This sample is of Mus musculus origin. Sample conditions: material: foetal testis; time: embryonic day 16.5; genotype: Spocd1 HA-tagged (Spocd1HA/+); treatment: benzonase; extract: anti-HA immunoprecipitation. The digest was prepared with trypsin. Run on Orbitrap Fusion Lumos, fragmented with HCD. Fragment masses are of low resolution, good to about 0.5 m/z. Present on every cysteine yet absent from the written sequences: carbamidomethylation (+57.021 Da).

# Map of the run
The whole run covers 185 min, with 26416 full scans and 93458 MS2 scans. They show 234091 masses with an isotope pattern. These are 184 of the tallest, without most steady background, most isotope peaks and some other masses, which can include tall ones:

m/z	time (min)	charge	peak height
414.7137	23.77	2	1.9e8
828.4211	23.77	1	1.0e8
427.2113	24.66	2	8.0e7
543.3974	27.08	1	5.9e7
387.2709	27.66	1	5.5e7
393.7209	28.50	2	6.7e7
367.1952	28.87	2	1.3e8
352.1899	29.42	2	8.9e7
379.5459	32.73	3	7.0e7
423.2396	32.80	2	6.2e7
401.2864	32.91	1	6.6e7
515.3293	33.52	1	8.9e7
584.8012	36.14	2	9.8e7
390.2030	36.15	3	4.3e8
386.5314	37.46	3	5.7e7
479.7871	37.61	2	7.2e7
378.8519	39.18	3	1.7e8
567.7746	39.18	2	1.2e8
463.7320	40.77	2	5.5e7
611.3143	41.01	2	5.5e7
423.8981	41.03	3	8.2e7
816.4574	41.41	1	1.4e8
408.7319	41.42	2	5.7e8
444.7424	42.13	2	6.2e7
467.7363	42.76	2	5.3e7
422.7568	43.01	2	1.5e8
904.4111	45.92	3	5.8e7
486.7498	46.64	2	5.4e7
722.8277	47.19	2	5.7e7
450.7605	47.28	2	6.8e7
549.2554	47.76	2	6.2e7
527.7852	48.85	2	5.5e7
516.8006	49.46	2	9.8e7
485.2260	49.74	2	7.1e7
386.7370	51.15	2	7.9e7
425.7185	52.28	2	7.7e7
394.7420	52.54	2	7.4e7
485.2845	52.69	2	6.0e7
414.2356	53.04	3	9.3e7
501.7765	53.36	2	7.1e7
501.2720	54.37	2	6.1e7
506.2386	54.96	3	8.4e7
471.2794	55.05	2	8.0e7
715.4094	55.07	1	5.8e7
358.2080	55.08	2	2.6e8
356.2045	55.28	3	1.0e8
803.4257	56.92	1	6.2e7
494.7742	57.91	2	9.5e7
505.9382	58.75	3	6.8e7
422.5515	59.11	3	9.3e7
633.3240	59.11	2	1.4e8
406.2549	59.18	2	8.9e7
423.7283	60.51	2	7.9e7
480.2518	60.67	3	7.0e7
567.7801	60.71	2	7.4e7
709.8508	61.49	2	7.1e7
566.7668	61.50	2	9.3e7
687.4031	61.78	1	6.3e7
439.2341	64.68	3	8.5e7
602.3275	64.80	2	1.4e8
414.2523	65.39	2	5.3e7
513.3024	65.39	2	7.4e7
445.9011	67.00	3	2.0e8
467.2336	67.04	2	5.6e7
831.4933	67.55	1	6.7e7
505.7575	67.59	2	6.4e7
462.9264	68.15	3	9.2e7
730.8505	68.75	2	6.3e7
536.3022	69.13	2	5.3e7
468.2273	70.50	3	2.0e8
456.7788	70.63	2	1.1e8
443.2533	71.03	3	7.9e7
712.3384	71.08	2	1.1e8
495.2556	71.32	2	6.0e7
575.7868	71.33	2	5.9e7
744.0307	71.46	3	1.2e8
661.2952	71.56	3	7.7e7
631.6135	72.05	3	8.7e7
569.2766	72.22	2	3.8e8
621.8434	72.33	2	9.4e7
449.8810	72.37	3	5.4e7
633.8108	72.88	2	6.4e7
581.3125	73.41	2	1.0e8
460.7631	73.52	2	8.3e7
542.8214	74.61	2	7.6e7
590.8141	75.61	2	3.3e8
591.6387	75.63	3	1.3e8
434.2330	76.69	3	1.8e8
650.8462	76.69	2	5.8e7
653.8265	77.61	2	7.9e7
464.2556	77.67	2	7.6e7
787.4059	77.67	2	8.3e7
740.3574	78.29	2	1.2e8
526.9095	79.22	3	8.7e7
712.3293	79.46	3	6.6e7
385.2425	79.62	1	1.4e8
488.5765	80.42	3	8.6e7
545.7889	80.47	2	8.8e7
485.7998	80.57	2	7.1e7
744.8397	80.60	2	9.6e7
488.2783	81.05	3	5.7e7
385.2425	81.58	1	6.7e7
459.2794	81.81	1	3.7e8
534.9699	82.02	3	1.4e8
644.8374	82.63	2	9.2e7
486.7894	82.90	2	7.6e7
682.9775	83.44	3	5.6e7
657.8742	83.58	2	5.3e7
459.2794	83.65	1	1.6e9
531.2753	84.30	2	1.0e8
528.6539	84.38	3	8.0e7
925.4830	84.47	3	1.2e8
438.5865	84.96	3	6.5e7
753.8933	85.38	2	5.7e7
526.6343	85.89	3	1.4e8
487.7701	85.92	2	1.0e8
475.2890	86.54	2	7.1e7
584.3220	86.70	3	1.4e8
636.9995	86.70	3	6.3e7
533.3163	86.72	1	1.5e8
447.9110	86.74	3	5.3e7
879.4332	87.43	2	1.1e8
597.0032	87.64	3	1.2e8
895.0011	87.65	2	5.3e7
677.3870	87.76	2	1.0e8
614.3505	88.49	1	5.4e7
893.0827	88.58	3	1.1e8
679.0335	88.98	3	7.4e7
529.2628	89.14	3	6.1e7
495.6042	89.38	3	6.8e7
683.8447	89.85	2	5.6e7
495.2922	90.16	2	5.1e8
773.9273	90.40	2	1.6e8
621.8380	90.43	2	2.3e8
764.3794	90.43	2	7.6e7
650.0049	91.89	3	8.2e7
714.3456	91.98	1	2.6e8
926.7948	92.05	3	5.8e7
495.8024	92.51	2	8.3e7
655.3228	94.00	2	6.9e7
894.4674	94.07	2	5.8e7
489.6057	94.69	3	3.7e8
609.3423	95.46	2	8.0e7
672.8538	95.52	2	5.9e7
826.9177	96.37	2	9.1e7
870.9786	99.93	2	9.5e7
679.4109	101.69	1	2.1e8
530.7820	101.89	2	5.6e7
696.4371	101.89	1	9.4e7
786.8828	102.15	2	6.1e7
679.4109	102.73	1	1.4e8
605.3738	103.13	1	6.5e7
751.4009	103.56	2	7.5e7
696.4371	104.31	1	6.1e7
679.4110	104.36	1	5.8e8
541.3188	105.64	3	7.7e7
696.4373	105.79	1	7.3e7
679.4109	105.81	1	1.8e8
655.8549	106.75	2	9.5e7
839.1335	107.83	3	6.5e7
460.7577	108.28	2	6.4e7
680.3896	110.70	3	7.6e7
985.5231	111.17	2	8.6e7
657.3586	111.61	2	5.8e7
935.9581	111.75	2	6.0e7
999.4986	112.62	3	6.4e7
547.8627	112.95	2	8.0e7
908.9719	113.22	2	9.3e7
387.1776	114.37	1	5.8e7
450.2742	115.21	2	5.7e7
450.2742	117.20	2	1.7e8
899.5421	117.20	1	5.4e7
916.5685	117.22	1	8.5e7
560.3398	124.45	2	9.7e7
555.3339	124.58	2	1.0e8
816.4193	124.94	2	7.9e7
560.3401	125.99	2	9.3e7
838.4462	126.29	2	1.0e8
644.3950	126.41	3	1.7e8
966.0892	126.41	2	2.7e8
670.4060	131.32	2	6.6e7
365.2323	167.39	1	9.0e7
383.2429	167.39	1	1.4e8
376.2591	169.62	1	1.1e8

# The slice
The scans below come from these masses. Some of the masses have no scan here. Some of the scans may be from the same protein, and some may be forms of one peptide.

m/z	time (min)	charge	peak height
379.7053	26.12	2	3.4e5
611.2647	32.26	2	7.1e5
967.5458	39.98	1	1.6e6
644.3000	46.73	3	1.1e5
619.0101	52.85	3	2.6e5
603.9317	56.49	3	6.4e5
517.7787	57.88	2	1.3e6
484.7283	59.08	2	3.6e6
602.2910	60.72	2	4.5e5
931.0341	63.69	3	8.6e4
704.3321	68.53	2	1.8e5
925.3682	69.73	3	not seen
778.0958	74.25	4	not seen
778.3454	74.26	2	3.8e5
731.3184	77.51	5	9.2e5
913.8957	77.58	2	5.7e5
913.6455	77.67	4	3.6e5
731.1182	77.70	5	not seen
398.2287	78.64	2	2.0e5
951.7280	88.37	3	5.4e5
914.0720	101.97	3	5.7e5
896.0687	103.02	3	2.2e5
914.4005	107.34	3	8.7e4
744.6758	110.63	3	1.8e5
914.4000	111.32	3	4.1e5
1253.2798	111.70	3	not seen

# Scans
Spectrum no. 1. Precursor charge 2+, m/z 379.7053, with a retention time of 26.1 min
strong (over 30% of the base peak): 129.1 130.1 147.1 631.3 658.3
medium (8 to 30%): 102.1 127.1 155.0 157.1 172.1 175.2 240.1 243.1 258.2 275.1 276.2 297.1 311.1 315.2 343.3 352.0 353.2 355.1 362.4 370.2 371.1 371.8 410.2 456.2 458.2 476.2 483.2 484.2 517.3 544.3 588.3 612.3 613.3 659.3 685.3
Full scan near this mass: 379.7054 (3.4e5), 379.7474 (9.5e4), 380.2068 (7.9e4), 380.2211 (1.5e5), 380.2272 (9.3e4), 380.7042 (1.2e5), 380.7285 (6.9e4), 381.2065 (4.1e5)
Best candidate: IGPSQEK
Chance of being right: 60%
Peak labels: {"129.1": "y1-18", "147.1": "y1", "258.2": "y2-18", "588.3": "y5", "240.1": "a3", "276.2": "y2", "612.3": "b6", "483.2": "b5", "355.1": "b4"}

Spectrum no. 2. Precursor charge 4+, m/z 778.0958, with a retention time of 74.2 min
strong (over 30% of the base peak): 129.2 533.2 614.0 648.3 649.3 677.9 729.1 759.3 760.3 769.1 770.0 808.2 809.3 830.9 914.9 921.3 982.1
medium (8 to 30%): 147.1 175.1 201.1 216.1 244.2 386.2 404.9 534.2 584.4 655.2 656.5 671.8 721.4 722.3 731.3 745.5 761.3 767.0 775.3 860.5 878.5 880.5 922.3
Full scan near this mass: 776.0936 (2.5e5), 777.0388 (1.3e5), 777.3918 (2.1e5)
Best candidate: KKDHQDYCEVCQQGGEIILCDTCPR
Chance of being right: 90%
From: a variant or close relative of Chromodomain-helicase-DNA-binding protein 4 (Chd4, Q6PDQ2)
Peak labels: {"808.2": "y6", "760.3": "y13(2+)", "129.2": "b2(2+)", "921.3": "y7", "648.3": "y5", "982.1": "b16(2+)", "809.3": "y6 isotope", "533.2": "y4", "922.3": "y7 isotope", "860.5": "b13(2+)", "175.1": "y1", "404.9": "y6(2+)", "655.2": "b16(3+)"}

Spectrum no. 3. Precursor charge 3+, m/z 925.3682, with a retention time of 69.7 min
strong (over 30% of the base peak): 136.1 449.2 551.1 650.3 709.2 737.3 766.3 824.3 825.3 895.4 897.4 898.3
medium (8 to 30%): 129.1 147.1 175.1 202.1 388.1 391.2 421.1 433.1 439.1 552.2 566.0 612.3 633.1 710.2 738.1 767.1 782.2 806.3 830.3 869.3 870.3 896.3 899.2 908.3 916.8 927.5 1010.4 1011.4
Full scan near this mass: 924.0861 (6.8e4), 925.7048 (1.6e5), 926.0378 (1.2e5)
Best candidate: RYEPYGMYSDDDANSDASSVCSER
Chance of being right: 99%
From: CLIP-associating protein 1 (Clasp1, Q80TV8)
Peak labels: {"897.4": "b7", "824.3": "y7", "449.2": "b3", "895.4": "y8", "737.3": "y6", "551.1": "y4", "825.3": "y7 isotope", "709.2": "b5", "136.1": "imm(Y)", "898.3": "b7 isotope", "766.3": "b6", "650.3": "y5", "896.3": "y8 isotope", "1010.4": "y9", "391.2": "y3", "552.2": "y4 isotope", "175.1": "y1", "738.1": "y6 isotope", "421.1": "a3", "806.3": "y7-18", "1011.4": "y9 isotope", "129.1": "a1", "782.2": "b13(2+)", "710.2": "b5 isotope", "830.3": "b14-18(2+)"}

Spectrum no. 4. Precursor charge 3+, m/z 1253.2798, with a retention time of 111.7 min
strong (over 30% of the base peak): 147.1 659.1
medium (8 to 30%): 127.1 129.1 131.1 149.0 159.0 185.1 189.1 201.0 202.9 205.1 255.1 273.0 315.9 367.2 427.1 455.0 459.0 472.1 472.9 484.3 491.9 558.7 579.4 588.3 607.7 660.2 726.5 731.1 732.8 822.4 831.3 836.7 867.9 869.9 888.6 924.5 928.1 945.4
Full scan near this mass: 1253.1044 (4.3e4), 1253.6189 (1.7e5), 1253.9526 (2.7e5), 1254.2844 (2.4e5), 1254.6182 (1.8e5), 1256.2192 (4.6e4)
Best candidate: not identified

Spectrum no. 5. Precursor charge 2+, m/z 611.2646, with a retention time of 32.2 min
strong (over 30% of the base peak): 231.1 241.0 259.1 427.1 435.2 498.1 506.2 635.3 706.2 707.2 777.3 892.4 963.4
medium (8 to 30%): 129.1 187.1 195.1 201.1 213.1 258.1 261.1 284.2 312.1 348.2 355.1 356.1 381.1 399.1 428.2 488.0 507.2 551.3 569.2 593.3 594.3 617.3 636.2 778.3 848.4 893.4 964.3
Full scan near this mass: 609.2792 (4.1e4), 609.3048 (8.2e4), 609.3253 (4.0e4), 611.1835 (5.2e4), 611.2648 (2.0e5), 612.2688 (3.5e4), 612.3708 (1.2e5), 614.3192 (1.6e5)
Best candidate: EEADAAEASSGGK
Chance of being right: 99%
From: Expressed sequence AU015836 (AU015836, B1ASY6)
Peak labels: {"706.2": "y8", "635.3": "y7", "427.1": "b4-18", "506.2": "y6", "892.4": "y10", "777.3": "y9", "963.4": "y11", "231.1": "a2", "241.0": "b2-18", "498.1": "b5-18", "707.2": "y8 isotope", "259.1": "b2", "435.2": "y5", "312.1": "b3-18", "636.2": "y7 isotope", "893.4": "y10 isotope", "964.3": "y11 isotope", "348.2": "y4", "778.3": "y9 isotope", "428.2": "b4-18 isotope", "187.1": "y2-17", "129.1": "y1-18", "569.2": "b6-18", "507.2": "y6 isotope", "617.3": "y7-18", "261.1": "y3"}

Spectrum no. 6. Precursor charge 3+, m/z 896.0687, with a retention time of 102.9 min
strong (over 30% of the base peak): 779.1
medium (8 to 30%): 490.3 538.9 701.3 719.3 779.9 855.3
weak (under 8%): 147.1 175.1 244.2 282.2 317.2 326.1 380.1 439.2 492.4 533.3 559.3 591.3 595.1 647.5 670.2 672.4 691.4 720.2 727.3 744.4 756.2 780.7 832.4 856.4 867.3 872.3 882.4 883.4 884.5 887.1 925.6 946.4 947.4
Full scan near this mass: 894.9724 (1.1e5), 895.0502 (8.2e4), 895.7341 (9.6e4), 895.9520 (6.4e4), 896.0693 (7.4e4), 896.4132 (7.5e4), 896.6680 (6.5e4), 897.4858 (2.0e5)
Best candidate: YGSQCMQPNNIM[Oxidation]GIENICELAAR with an M+1 precursor
Chance of being right: 85%
From: COUP transcription factor 1 (Nr2f1, Q60632)
Peak labels: {"701.3": "y6-18", "719.3": "y6", "855.3": "b7", "946.4": "y8", "720.2": "y6 isotope", "175.1": "y1", "727.3": "b6", "832.4": "y7", "856.4": "b7 isotope", "317.2": "y3", "559.3": "y5", "947.4": "y8 isotope"}

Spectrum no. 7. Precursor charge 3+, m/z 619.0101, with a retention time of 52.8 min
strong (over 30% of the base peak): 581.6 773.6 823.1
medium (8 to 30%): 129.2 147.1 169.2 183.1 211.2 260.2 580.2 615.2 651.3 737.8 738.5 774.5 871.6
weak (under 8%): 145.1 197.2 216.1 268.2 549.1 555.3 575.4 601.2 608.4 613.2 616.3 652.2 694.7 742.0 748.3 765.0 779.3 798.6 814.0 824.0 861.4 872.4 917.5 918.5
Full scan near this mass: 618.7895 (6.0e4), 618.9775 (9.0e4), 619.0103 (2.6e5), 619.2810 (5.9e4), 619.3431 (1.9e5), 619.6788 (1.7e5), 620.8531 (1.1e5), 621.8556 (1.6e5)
Best candidate: LPVASGDKAVSSKPEEIK
Chance of being right: 99%
From: Cyclin-T1 (Ccnt1, Q9QWV9)
Peak labels: {"581.6": "y17(3+)", "773.6": "y15(2+)", "823.1": "y16(2+)", "871.6": "y17(2+)", "737.8": "y14(2+)", "615.2": "y5", "211.2": "b2", "147.1": "y1", "129.2": "y1-18", "183.1": "a2", "260.2": "y2", "917.5": "y8", "798.6": "b16(2+)", "608.4": "y11(2+)", "616.3": "y5 isotope", "918.5": "y8 isotope", "814.0": "y16-18(2+)"}

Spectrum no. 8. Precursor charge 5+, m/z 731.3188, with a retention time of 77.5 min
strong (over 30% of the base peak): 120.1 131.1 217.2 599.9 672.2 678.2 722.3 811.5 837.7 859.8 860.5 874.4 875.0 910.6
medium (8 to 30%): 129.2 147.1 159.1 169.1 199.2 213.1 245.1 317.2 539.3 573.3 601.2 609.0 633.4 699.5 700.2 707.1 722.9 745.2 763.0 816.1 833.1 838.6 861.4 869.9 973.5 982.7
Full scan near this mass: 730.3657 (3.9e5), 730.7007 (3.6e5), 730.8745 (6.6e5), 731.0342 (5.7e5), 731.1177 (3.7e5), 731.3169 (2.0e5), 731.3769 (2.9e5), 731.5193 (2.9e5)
Best candidate: not identified

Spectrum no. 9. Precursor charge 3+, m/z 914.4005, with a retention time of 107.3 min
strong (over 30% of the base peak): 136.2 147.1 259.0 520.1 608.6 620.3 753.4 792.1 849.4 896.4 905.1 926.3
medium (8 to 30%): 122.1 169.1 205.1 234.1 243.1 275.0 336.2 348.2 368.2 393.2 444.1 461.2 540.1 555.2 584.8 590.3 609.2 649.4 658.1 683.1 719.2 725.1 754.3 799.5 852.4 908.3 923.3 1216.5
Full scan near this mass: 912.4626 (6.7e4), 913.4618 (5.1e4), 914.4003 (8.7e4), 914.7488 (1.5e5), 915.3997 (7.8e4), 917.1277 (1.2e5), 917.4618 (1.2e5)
Best candidate: N[Deamidated]GYGFVEFEDSRDADDAVYELNSK
Chance of being right: 40%
From: Serine/arginine-rich splicing factor 6 (Srsf6, Q3TWW8), if the peptide is right
Peak labels: {"136.2": "imm(Y)", "147.1": "y1", "792.1": "y14(2+)", "753.4": "y6", "849.4": "y15(2+)", "905.1": "y16-18(2+)", "852.4": "y7 or b15(2+)", "461.2": "y4", "234.1": "y2", "908.3": "prec-18(3+)", "754.3": "y6 isotope", "540.1": "b5", "393.2": "b4", "590.3": "y5", "348.2": "y3", "336.2": "b3"}

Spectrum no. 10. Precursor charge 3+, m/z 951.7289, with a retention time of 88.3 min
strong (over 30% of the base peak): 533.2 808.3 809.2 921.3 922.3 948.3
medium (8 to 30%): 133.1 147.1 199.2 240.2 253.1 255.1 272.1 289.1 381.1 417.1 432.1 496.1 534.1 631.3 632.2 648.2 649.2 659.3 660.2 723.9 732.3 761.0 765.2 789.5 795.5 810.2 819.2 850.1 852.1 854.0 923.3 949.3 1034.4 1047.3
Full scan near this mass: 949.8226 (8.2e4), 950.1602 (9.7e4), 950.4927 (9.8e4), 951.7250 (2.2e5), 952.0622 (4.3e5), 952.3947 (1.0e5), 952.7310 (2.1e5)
Relative to scan 2, this peptide measures about 256.19 Da lighter. Recurring here: scan 2's y4, y5, y6 and y7. Moved by the same mass, divided by the ion's charge: scan 2's b13(2+) to 732.3 (b11(2+) here), b16(2+) to 854.0 (b14(2+) here).
Best candidate: DHQDYCEVCQQGGEIILCDTCPR
Chance of being right: 99%
From: Chromodomain-helicase-DNA-binding protein 4 (Chd4, Q6PDQ2) (or a close relative)
Peak labels: {"921.3": "y7", "808.3": "y6", "533.2": "y4", "922.3": "y7 isotope", "809.2": "y6 isotope", "948.3": "b7", "1034.4": "y8", "272.1": "y2", "648.2": "y5", "819.2": "b6", "659.3": "b5", "496.1": "b4", "732.3": "b11(2+)", "854.0": "b14(2+)", "949.3": "b7 isotope", "253.1": "b2", "761.0": "b12(2+)", "432.1": "y3", "631.3": "y5-17 or a5", "649.2": "y5 isotope", "534.1": "y4 isotope", "1047.3": "b8", "381.1": "b3", "789.5": "b13(2+)", "255.1": "y2-17"}

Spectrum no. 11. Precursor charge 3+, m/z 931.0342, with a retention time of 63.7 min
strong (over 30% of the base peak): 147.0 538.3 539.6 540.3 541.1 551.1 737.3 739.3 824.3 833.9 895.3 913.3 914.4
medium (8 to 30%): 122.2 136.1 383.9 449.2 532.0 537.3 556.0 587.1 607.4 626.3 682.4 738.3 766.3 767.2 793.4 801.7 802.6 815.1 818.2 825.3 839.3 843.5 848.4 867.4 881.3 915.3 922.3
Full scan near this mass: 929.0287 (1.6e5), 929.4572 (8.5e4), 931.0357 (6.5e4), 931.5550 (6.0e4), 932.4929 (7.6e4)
Best candidate: RYEPYGM[Oxidation]YSDDDANSDASSVCSER with an M+1 precursor
Chance of being right: 90%
From: CLIP-associating protein 1 (Clasp1, Q80TV8)
Peak labels: {"913.3": "b7", "824.3": "y7", "895.3": "y8", "914.4": "b7 isotope", "551.1": "y4", "737.3": "y6", "449.2": "b3", "766.3": "b6", "383.9": "b6(2+)", "825.3": "y7 isotope", "136.1": "imm(Y)"}

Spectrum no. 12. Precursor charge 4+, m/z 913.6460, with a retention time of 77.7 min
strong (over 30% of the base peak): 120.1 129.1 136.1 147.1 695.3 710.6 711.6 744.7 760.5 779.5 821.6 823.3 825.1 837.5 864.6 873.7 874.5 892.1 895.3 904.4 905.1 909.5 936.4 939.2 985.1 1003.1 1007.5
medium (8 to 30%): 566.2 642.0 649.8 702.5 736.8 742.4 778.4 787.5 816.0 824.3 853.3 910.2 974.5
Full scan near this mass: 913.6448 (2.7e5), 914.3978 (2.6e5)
Best candidate: SAFSCFHHSTEEVKGSDCASEYQALKECMQK
Chance of being right: 99%
From: Expressed sequence AU015836 (AU015836, B1ASY6)
Peak labels: {"909.5": "prec-18(4+)", "711.6": "y18(3+)", "129.1": "y1-18", "939.2": "y24(3+)", "823.3": "y6", "760.5": "b13(2+)", "864.6": "y22(3+)", "120.1": "imm(F)", "936.4": "y7", "136.1": "imm(Y)", "695.3": "y5", "147.1": "y1", "985.1": "y25(3+)", "744.7": "y19(3+)", "1003.1": "y17(2+)", "1007.5": "y8", "649.8": "y10(2+)", "974.5": "y16(2+)", "853.3": "b15(2+)", "566.2": "y4", "742.4": "b20(3+)"}

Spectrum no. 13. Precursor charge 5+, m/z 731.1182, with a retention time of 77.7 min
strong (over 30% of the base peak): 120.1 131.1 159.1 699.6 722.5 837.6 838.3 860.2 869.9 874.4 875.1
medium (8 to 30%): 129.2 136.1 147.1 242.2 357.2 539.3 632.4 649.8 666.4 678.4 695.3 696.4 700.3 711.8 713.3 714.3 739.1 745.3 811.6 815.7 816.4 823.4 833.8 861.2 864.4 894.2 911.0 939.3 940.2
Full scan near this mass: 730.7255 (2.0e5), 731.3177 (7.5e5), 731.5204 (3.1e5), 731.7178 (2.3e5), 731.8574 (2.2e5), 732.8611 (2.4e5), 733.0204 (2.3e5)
Same neutral mass as scan 12, at another charge and at about the same time. Recurring here: that scan's y1, y5, y6, y18(3+) and y24(3+).
Best candidate: SAFSCFHHSTEEVKGSDCASEYQALKECMQK
Chance of being right: 90%
From: Expressed sequence AU015836 (AU015836, B1ASY6)
Peak labels: {"131.1": "a2", "120.1": "imm(F)", "159.1": "b2", "147.1": "y1", "700.3": "b6", "714.3": "y11(2+)", "136.1": "imm(Y)", "939.3": "y24(3+)", "823.4": "y6", "711.8": "y18(3+)", "695.3": "y5"}

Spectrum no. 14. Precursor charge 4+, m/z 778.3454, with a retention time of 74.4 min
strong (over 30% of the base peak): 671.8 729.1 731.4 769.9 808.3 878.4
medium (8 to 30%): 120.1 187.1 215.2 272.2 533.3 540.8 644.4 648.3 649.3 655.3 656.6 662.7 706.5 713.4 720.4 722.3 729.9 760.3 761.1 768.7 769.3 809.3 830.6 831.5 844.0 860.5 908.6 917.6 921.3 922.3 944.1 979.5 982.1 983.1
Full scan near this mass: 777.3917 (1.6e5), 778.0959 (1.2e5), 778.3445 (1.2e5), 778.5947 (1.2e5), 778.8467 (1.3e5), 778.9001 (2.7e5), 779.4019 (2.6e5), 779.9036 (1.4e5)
Best candidate: KKDHQDYCEVCQQGGEIILCDTCPR with an M+1 precursor
Chance of being right: 90%
From: a variant or close relative of Chromodomain-helicase-DNA-binding protein 4 (Chd4, Q6PDQ2)
Peak labels: {"808.3": "y6", "921.3": "y7", "648.3": "y5", "809.3": "y6 isotope", "982.1": "b16(2+)", "760.3": "y13(2+)", "533.3": "y4", "922.3": "y7 isotope", "860.5": "b13(2+)", "272.2": "y2", "917.6": "b15(2+)", "655.3": "b16(3+)"}

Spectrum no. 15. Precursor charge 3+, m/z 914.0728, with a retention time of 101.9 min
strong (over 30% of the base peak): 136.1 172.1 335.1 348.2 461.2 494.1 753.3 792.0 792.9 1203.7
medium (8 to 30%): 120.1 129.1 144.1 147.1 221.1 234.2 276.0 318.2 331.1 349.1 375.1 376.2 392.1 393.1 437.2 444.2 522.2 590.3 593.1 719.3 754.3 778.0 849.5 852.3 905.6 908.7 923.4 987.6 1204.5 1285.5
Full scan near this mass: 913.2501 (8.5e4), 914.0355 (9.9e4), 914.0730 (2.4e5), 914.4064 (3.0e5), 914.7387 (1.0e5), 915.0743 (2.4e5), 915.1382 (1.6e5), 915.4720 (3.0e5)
Best candidate: NGYGFVEFEDSRDADDAVYELNSK
Chance of being right: 99%
From: Serine/arginine-rich splicing factor 6 (Srsf6, Q3TWW8)
Peak labels: {"136.1": "imm(Y)", "172.1": "b2", "335.1": "b3", "792.0": "y14(2+)", "753.3": "y6", "1203.7": "y21(2+)", "348.2": "y3", "461.2": "y4", "234.2": "y2", "147.1": "y1", "590.3": "y5", "120.1": "imm(F)", "375.1": "b4-17", "923.4": "y8", "318.2": "b3-17", "392.1": "b4", "849.5": "y15(2+)", "144.1": "a2", "987.6": "y17(2+)", "129.1": "y1-18", "444.2": "y4-17", "852.3": "b15(2+) or y7", "1285.5": "y22(2+)", "754.3": "y6 isotope", "522.2": "b5-17 or b9(2+)", "331.1": "y3-17"}

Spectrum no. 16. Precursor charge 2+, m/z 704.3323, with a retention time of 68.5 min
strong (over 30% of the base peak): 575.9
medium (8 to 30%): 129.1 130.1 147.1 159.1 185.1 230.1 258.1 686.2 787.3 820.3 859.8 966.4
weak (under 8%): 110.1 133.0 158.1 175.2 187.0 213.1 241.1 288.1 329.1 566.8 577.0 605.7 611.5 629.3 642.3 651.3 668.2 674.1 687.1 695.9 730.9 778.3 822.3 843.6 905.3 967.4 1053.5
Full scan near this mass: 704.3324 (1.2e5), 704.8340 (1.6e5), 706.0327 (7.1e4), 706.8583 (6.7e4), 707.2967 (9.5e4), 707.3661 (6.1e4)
Best candidate: WAPSGSSCSELVK
Chance of being right: 99%
From: Serine/threonine-protein kinase VRK2 (Vrk2, Q8BN21)
Peak labels: {"575.9": "y11(2+)", "230.1": "a2", "966.4": "y9", "130.1": "y1-17", "258.1": "b2", "129.1": "y1-18", "147.1": "y1", "611.5": "y12(2+)", "241.1": "b2-17", "822.3": "y7", "967.4": "y9 isotope", "1053.5": "y10", "566.8": "y11-18(2+)"}

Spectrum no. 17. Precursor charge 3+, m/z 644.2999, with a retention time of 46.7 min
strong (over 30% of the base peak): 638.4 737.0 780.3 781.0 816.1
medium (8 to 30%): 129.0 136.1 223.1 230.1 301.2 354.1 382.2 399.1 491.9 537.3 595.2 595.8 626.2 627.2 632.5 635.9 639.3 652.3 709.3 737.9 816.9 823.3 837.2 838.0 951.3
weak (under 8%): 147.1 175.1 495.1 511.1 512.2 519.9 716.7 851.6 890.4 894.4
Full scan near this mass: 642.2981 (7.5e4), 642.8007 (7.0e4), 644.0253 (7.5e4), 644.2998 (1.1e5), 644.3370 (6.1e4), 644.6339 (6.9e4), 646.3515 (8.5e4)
Best candidate: DGGAASPATEGRGGSEIEGGR
Chance of being right: 90%
From: CLIP-associating protein 1 (Clasp1, Q80TV8)
Peak labels: {"638.4": "prec-18(3+)", "737.0": "y15(2+)", "816.1": "y17(2+)", "780.3": "y16(2+)", "230.1": "b3", "301.2": "b4", "354.1": "b5-18", "491.9": "y15(3+)", "851.6": "y18(2+)", "175.1": "y1"}

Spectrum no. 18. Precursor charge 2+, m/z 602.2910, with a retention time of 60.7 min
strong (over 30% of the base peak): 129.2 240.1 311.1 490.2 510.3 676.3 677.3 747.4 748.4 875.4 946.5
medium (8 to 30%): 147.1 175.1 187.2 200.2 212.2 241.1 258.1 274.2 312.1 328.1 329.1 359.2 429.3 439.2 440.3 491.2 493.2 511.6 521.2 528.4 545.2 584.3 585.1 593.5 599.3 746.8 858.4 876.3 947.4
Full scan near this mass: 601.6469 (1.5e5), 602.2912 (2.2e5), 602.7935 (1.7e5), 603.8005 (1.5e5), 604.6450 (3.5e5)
Best candidate: EQAQAWSEVR
Chance of being right: 99%
From: HAUS augmin-like complex subunit 4 (Haus4, Q8BFT2)
Peak labels: {"747.4": "y6", "676.3": "y5", "946.5": "y8", "240.1": "b2-18", "490.2": "y4", "875.4": "y7", "311.1": "b3-18", "748.4": "y6 isotope", "510.3": "b5-18", "677.3": "y5 isotope", "593.5": "prec-18(2+)", "947.4": "y8 isotope", "274.2": "y2", "175.1": "y1", "258.1": "b2", "439.2": "b4-18", "876.3": "y7 isotope", "329.1": "b3", "858.4": "y7-17", "491.2": "y4 isotope"}

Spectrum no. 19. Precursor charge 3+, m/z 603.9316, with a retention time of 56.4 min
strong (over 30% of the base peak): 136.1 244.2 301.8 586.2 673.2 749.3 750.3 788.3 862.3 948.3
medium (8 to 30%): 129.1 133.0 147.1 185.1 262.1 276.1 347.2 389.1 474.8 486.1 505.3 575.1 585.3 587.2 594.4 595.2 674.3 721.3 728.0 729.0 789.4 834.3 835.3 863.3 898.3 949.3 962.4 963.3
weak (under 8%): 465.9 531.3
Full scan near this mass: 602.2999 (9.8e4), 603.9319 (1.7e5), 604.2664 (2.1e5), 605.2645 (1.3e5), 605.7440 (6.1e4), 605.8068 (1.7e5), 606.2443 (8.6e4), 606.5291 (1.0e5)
Best candidate: RGDAGEYLCDAPQDSR
Chance of being right: 99%
From: MKIAA0657 protein (mKIAA0657, Q80TU8)
Peak labels: {"749.3": "b7", "586.2": "b6", "862.3": "b8", "301.8": "y5(2+)", "788.3": "y7", "673.2": "y6", "948.3": "y8", "750.3": "b7 isotope", "136.1": "imm(Y)", "262.1": "y2", "789.4": "y7 isotope", "587.2": "b6 isotope", "863.3": "b8 isotope", "949.3": "y8 isotope", "721.3": "a7", "129.1": "a1", "474.8": "y8(2+)", "585.3": "y5-17", "674.3": "y6 isotope", "505.3": "y4", "531.3": "y9(2+)"}

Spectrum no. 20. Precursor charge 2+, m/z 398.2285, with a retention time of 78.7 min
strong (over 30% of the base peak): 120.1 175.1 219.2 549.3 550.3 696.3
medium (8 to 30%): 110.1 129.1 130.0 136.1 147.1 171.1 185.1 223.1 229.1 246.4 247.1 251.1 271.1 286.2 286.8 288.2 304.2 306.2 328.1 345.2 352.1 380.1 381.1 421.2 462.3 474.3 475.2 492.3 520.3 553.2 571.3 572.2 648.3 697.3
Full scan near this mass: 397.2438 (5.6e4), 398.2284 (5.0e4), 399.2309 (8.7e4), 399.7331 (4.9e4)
Best candidate: VFGFVAR
Chance of being right: 99%
From: Tensin-3 (Tns3, Q5SSZ5)
Peak labels: {"549.3": "y5", "120.1": "imm(F)", "696.3": "y6", "175.1": "y1", "219.2": "a2", "697.3": "y6 isotope", "492.3": "y4", "286.2": "b3-18", "304.2": "b3", "345.2": "y3", "247.1": "b2", "229.1": "b2-18 or y2-17"}

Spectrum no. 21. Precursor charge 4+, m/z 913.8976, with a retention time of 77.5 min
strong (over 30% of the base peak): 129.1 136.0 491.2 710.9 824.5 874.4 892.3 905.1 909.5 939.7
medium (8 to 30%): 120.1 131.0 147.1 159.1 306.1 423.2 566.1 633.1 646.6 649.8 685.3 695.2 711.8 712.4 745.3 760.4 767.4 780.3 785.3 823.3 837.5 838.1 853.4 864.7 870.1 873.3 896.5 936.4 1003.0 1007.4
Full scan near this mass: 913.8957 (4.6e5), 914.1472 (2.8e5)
Best candidate: SAFSCFHHSTEEVKGSDCASEYQALKECMQK with an M+1 precursor
Chance of being right: 99%
From: Expressed sequence AU015836 (AU015836, B1ASY6)
Peak labels: {"710.9": "b12(2+)", "129.1": "y1-18", "136.0": "imm(Y)", "824.5": "b14(2+)", "823.3": "y6", "1003.0": "y17(2+)", "695.2": "y5", "147.1": "y1", "936.4": "y7", "120.1": "imm(F)", "873.3": "y14(2+)", "896.5": "b16(2+)", "760.4": "b13(2+)", "1007.4": "y8", "159.1": "b2", "853.4": "b15(2+)", "131.0": "a2", "566.1": "y4", "306.1": "b3"}

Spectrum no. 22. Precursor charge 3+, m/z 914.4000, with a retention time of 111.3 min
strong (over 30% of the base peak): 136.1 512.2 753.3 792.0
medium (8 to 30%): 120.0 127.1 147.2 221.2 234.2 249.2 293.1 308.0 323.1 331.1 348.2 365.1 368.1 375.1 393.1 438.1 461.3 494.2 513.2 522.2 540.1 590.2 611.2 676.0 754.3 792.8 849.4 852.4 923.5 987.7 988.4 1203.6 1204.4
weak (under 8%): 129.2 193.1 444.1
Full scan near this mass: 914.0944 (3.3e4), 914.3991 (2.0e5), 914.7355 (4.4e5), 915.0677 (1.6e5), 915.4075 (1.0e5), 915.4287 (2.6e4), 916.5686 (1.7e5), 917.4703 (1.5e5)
Compared with scan 15, this peptide measures about 0.98 Da heavier. Recurring here: that scan's y4, y5, y6, y8, y14(2+), y15(2+), y17(2+) and y21(2+).
Best candidate: N[Deamidated]GYGFVEFEDSRDADDAVYELNSK
Chance of being right: 90%
From: Serine/arginine-rich splicing factor 6 (Srsf6, Q3TWW8)
Peak labels: {"136.1": "imm(Y)", "792.0": "y14(2+)", "512.2": "a5", "753.3": "y6", "348.2": "y3", "461.3": "y4", "540.1": "b5", "987.7": "y17(2+)", "234.2": "y2", "590.2": "y5", "365.1": "a4", "754.3": "y6 isotope", "147.2": "y1", "393.1": "b4", "1203.6": "y21(2+)", "120.0": "imm(F)", "923.5": "y8", "849.4": "y15(2+)", "308.0": "a3", "331.1": "y3-17", "852.4": "y7", "522.2": "b5-18", "611.2": "a6", "375.1": "b4-18", "444.1": "y4-17", "129.2": "y1-18"}

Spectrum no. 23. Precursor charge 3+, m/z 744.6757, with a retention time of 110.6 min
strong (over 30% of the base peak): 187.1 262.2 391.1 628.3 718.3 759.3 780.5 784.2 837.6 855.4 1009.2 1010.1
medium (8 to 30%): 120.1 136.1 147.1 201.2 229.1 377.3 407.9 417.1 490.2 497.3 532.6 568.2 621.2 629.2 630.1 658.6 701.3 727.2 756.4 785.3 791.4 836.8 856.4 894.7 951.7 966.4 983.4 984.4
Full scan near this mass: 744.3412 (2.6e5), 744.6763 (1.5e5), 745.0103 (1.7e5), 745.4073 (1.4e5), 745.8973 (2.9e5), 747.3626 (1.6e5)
Best candidate: FNEVSCQQAAIQAYEDMVK with an M+1 precursor
Chance of being right: 99%
From: Ferroptosis suppressor protein 1 (Aifm2, Q8BUE4)
Peak labels: {"262.2": "b2", "855.4": "y7", "784.2": "y6", "391.1": "b3", "856.4": "y7 isotope", "490.2": "b4", "120.1": "imm(F)", "532.6": "b9(2+)", "497.3": "b8(2+)", "136.1": "imm(Y)", "983.4": "y8", "377.3": "y3", "147.1": "y1", "621.2": "y5", "966.4": "y8-17", "229.1": "y2-17", "785.3": "y6 isotope", "984.4": "y8 isotope", "568.2": "b10(2+)"}

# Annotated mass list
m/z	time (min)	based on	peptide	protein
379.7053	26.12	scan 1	IGPSQEK (uncertain)	-
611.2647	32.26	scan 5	EEADAAEASSGGK	Expressed sequence AU015836 (B1ASY6)
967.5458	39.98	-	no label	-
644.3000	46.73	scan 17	DGGAASPATEGRGGSEIEGGR	Clasp1
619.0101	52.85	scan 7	LPVASGDKAVSSKPEEIK	Ccnt1
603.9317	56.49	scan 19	RGDAGEYLCDAPQDSR	MKIAA0657 protein (Q80TU8)
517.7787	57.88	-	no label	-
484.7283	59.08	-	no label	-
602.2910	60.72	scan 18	EQAQAWSEVR	Haus4
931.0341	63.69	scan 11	RYEPYGM[Oxidation]YSDDDANSDASSVCSER with an M+1 precursor	Clasp1
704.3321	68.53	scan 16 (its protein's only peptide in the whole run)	WAPSGSSCSELVK	Vrk2 (rests on one peptide)
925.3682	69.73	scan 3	RYEPYGMYSDDDANSDASSVCSER	Clasp1
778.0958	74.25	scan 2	KKDHQDYCEVCQQGGEIILCDTCPR	a variant or close relative of Chd4
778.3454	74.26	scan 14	KKDHQDYCEVCQQGGEIILCDTCPR with an M+1 precursor	a variant or close relative of Chd4
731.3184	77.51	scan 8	no label	-
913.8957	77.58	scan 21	SAFSCFHHSTEEVKGSDCASEYQALKECMQK with an M+1 precursor	Expressed sequence AU015836 (B1ASY6)
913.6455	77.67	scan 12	SAFSCFHHSTEEVKGSDCASEYQALKECMQK	Expressed sequence AU015836 (B1ASY6)
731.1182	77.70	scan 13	SAFSCFHHSTEEVKGSDCASEYQALKECMQK	Expressed sequence AU015836 (B1ASY6)
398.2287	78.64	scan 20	VFGFVAR	Tns3
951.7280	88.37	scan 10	DHQDYCEVCQQGGEIILCDTCPR	Chd4 (or a close relative)
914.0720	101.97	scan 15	NGYGFVEFEDSRDADDAVYELNSK	Srsf6
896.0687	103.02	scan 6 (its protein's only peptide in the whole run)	YGSQCMQPNNIM[Oxidation]GIENICELAAR with an M+1 precursor	Nr2f1 (rests on one peptide)
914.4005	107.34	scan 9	N[Deamidated]GYGFVEFEDSRDADDAVYELNSK (only a guess)	Srsf6, if the peptide is right
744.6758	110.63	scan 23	FNEVSCQQAAIQAYEDMVK with an M+1 precursor	Aifm2
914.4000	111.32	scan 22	N[Deamidated]GYGFVEFEDSRDADDAVYELNSK	Srsf6
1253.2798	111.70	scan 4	no label	-

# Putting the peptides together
- Scans 2, 10 and 14: 2 peptides of Chromodomain-helicase-DNA-binding protein 4 (Chd4, Q6PDQ2) or of its close relatives.
- Scans 3, 11 and 17: 2 peptides of CLIP-associating protein 1 (Clasp1, Q80TV8). These scans cover residues 812-835 and 1215-1235 of its 1535 residues.
- Scans 5, 12, 13 and 21: 2 peptides of Expressed sequence AU015836 (AU015836, B1ASY6). These scans cover residues 70-100 and 267-279 of its 285 residues.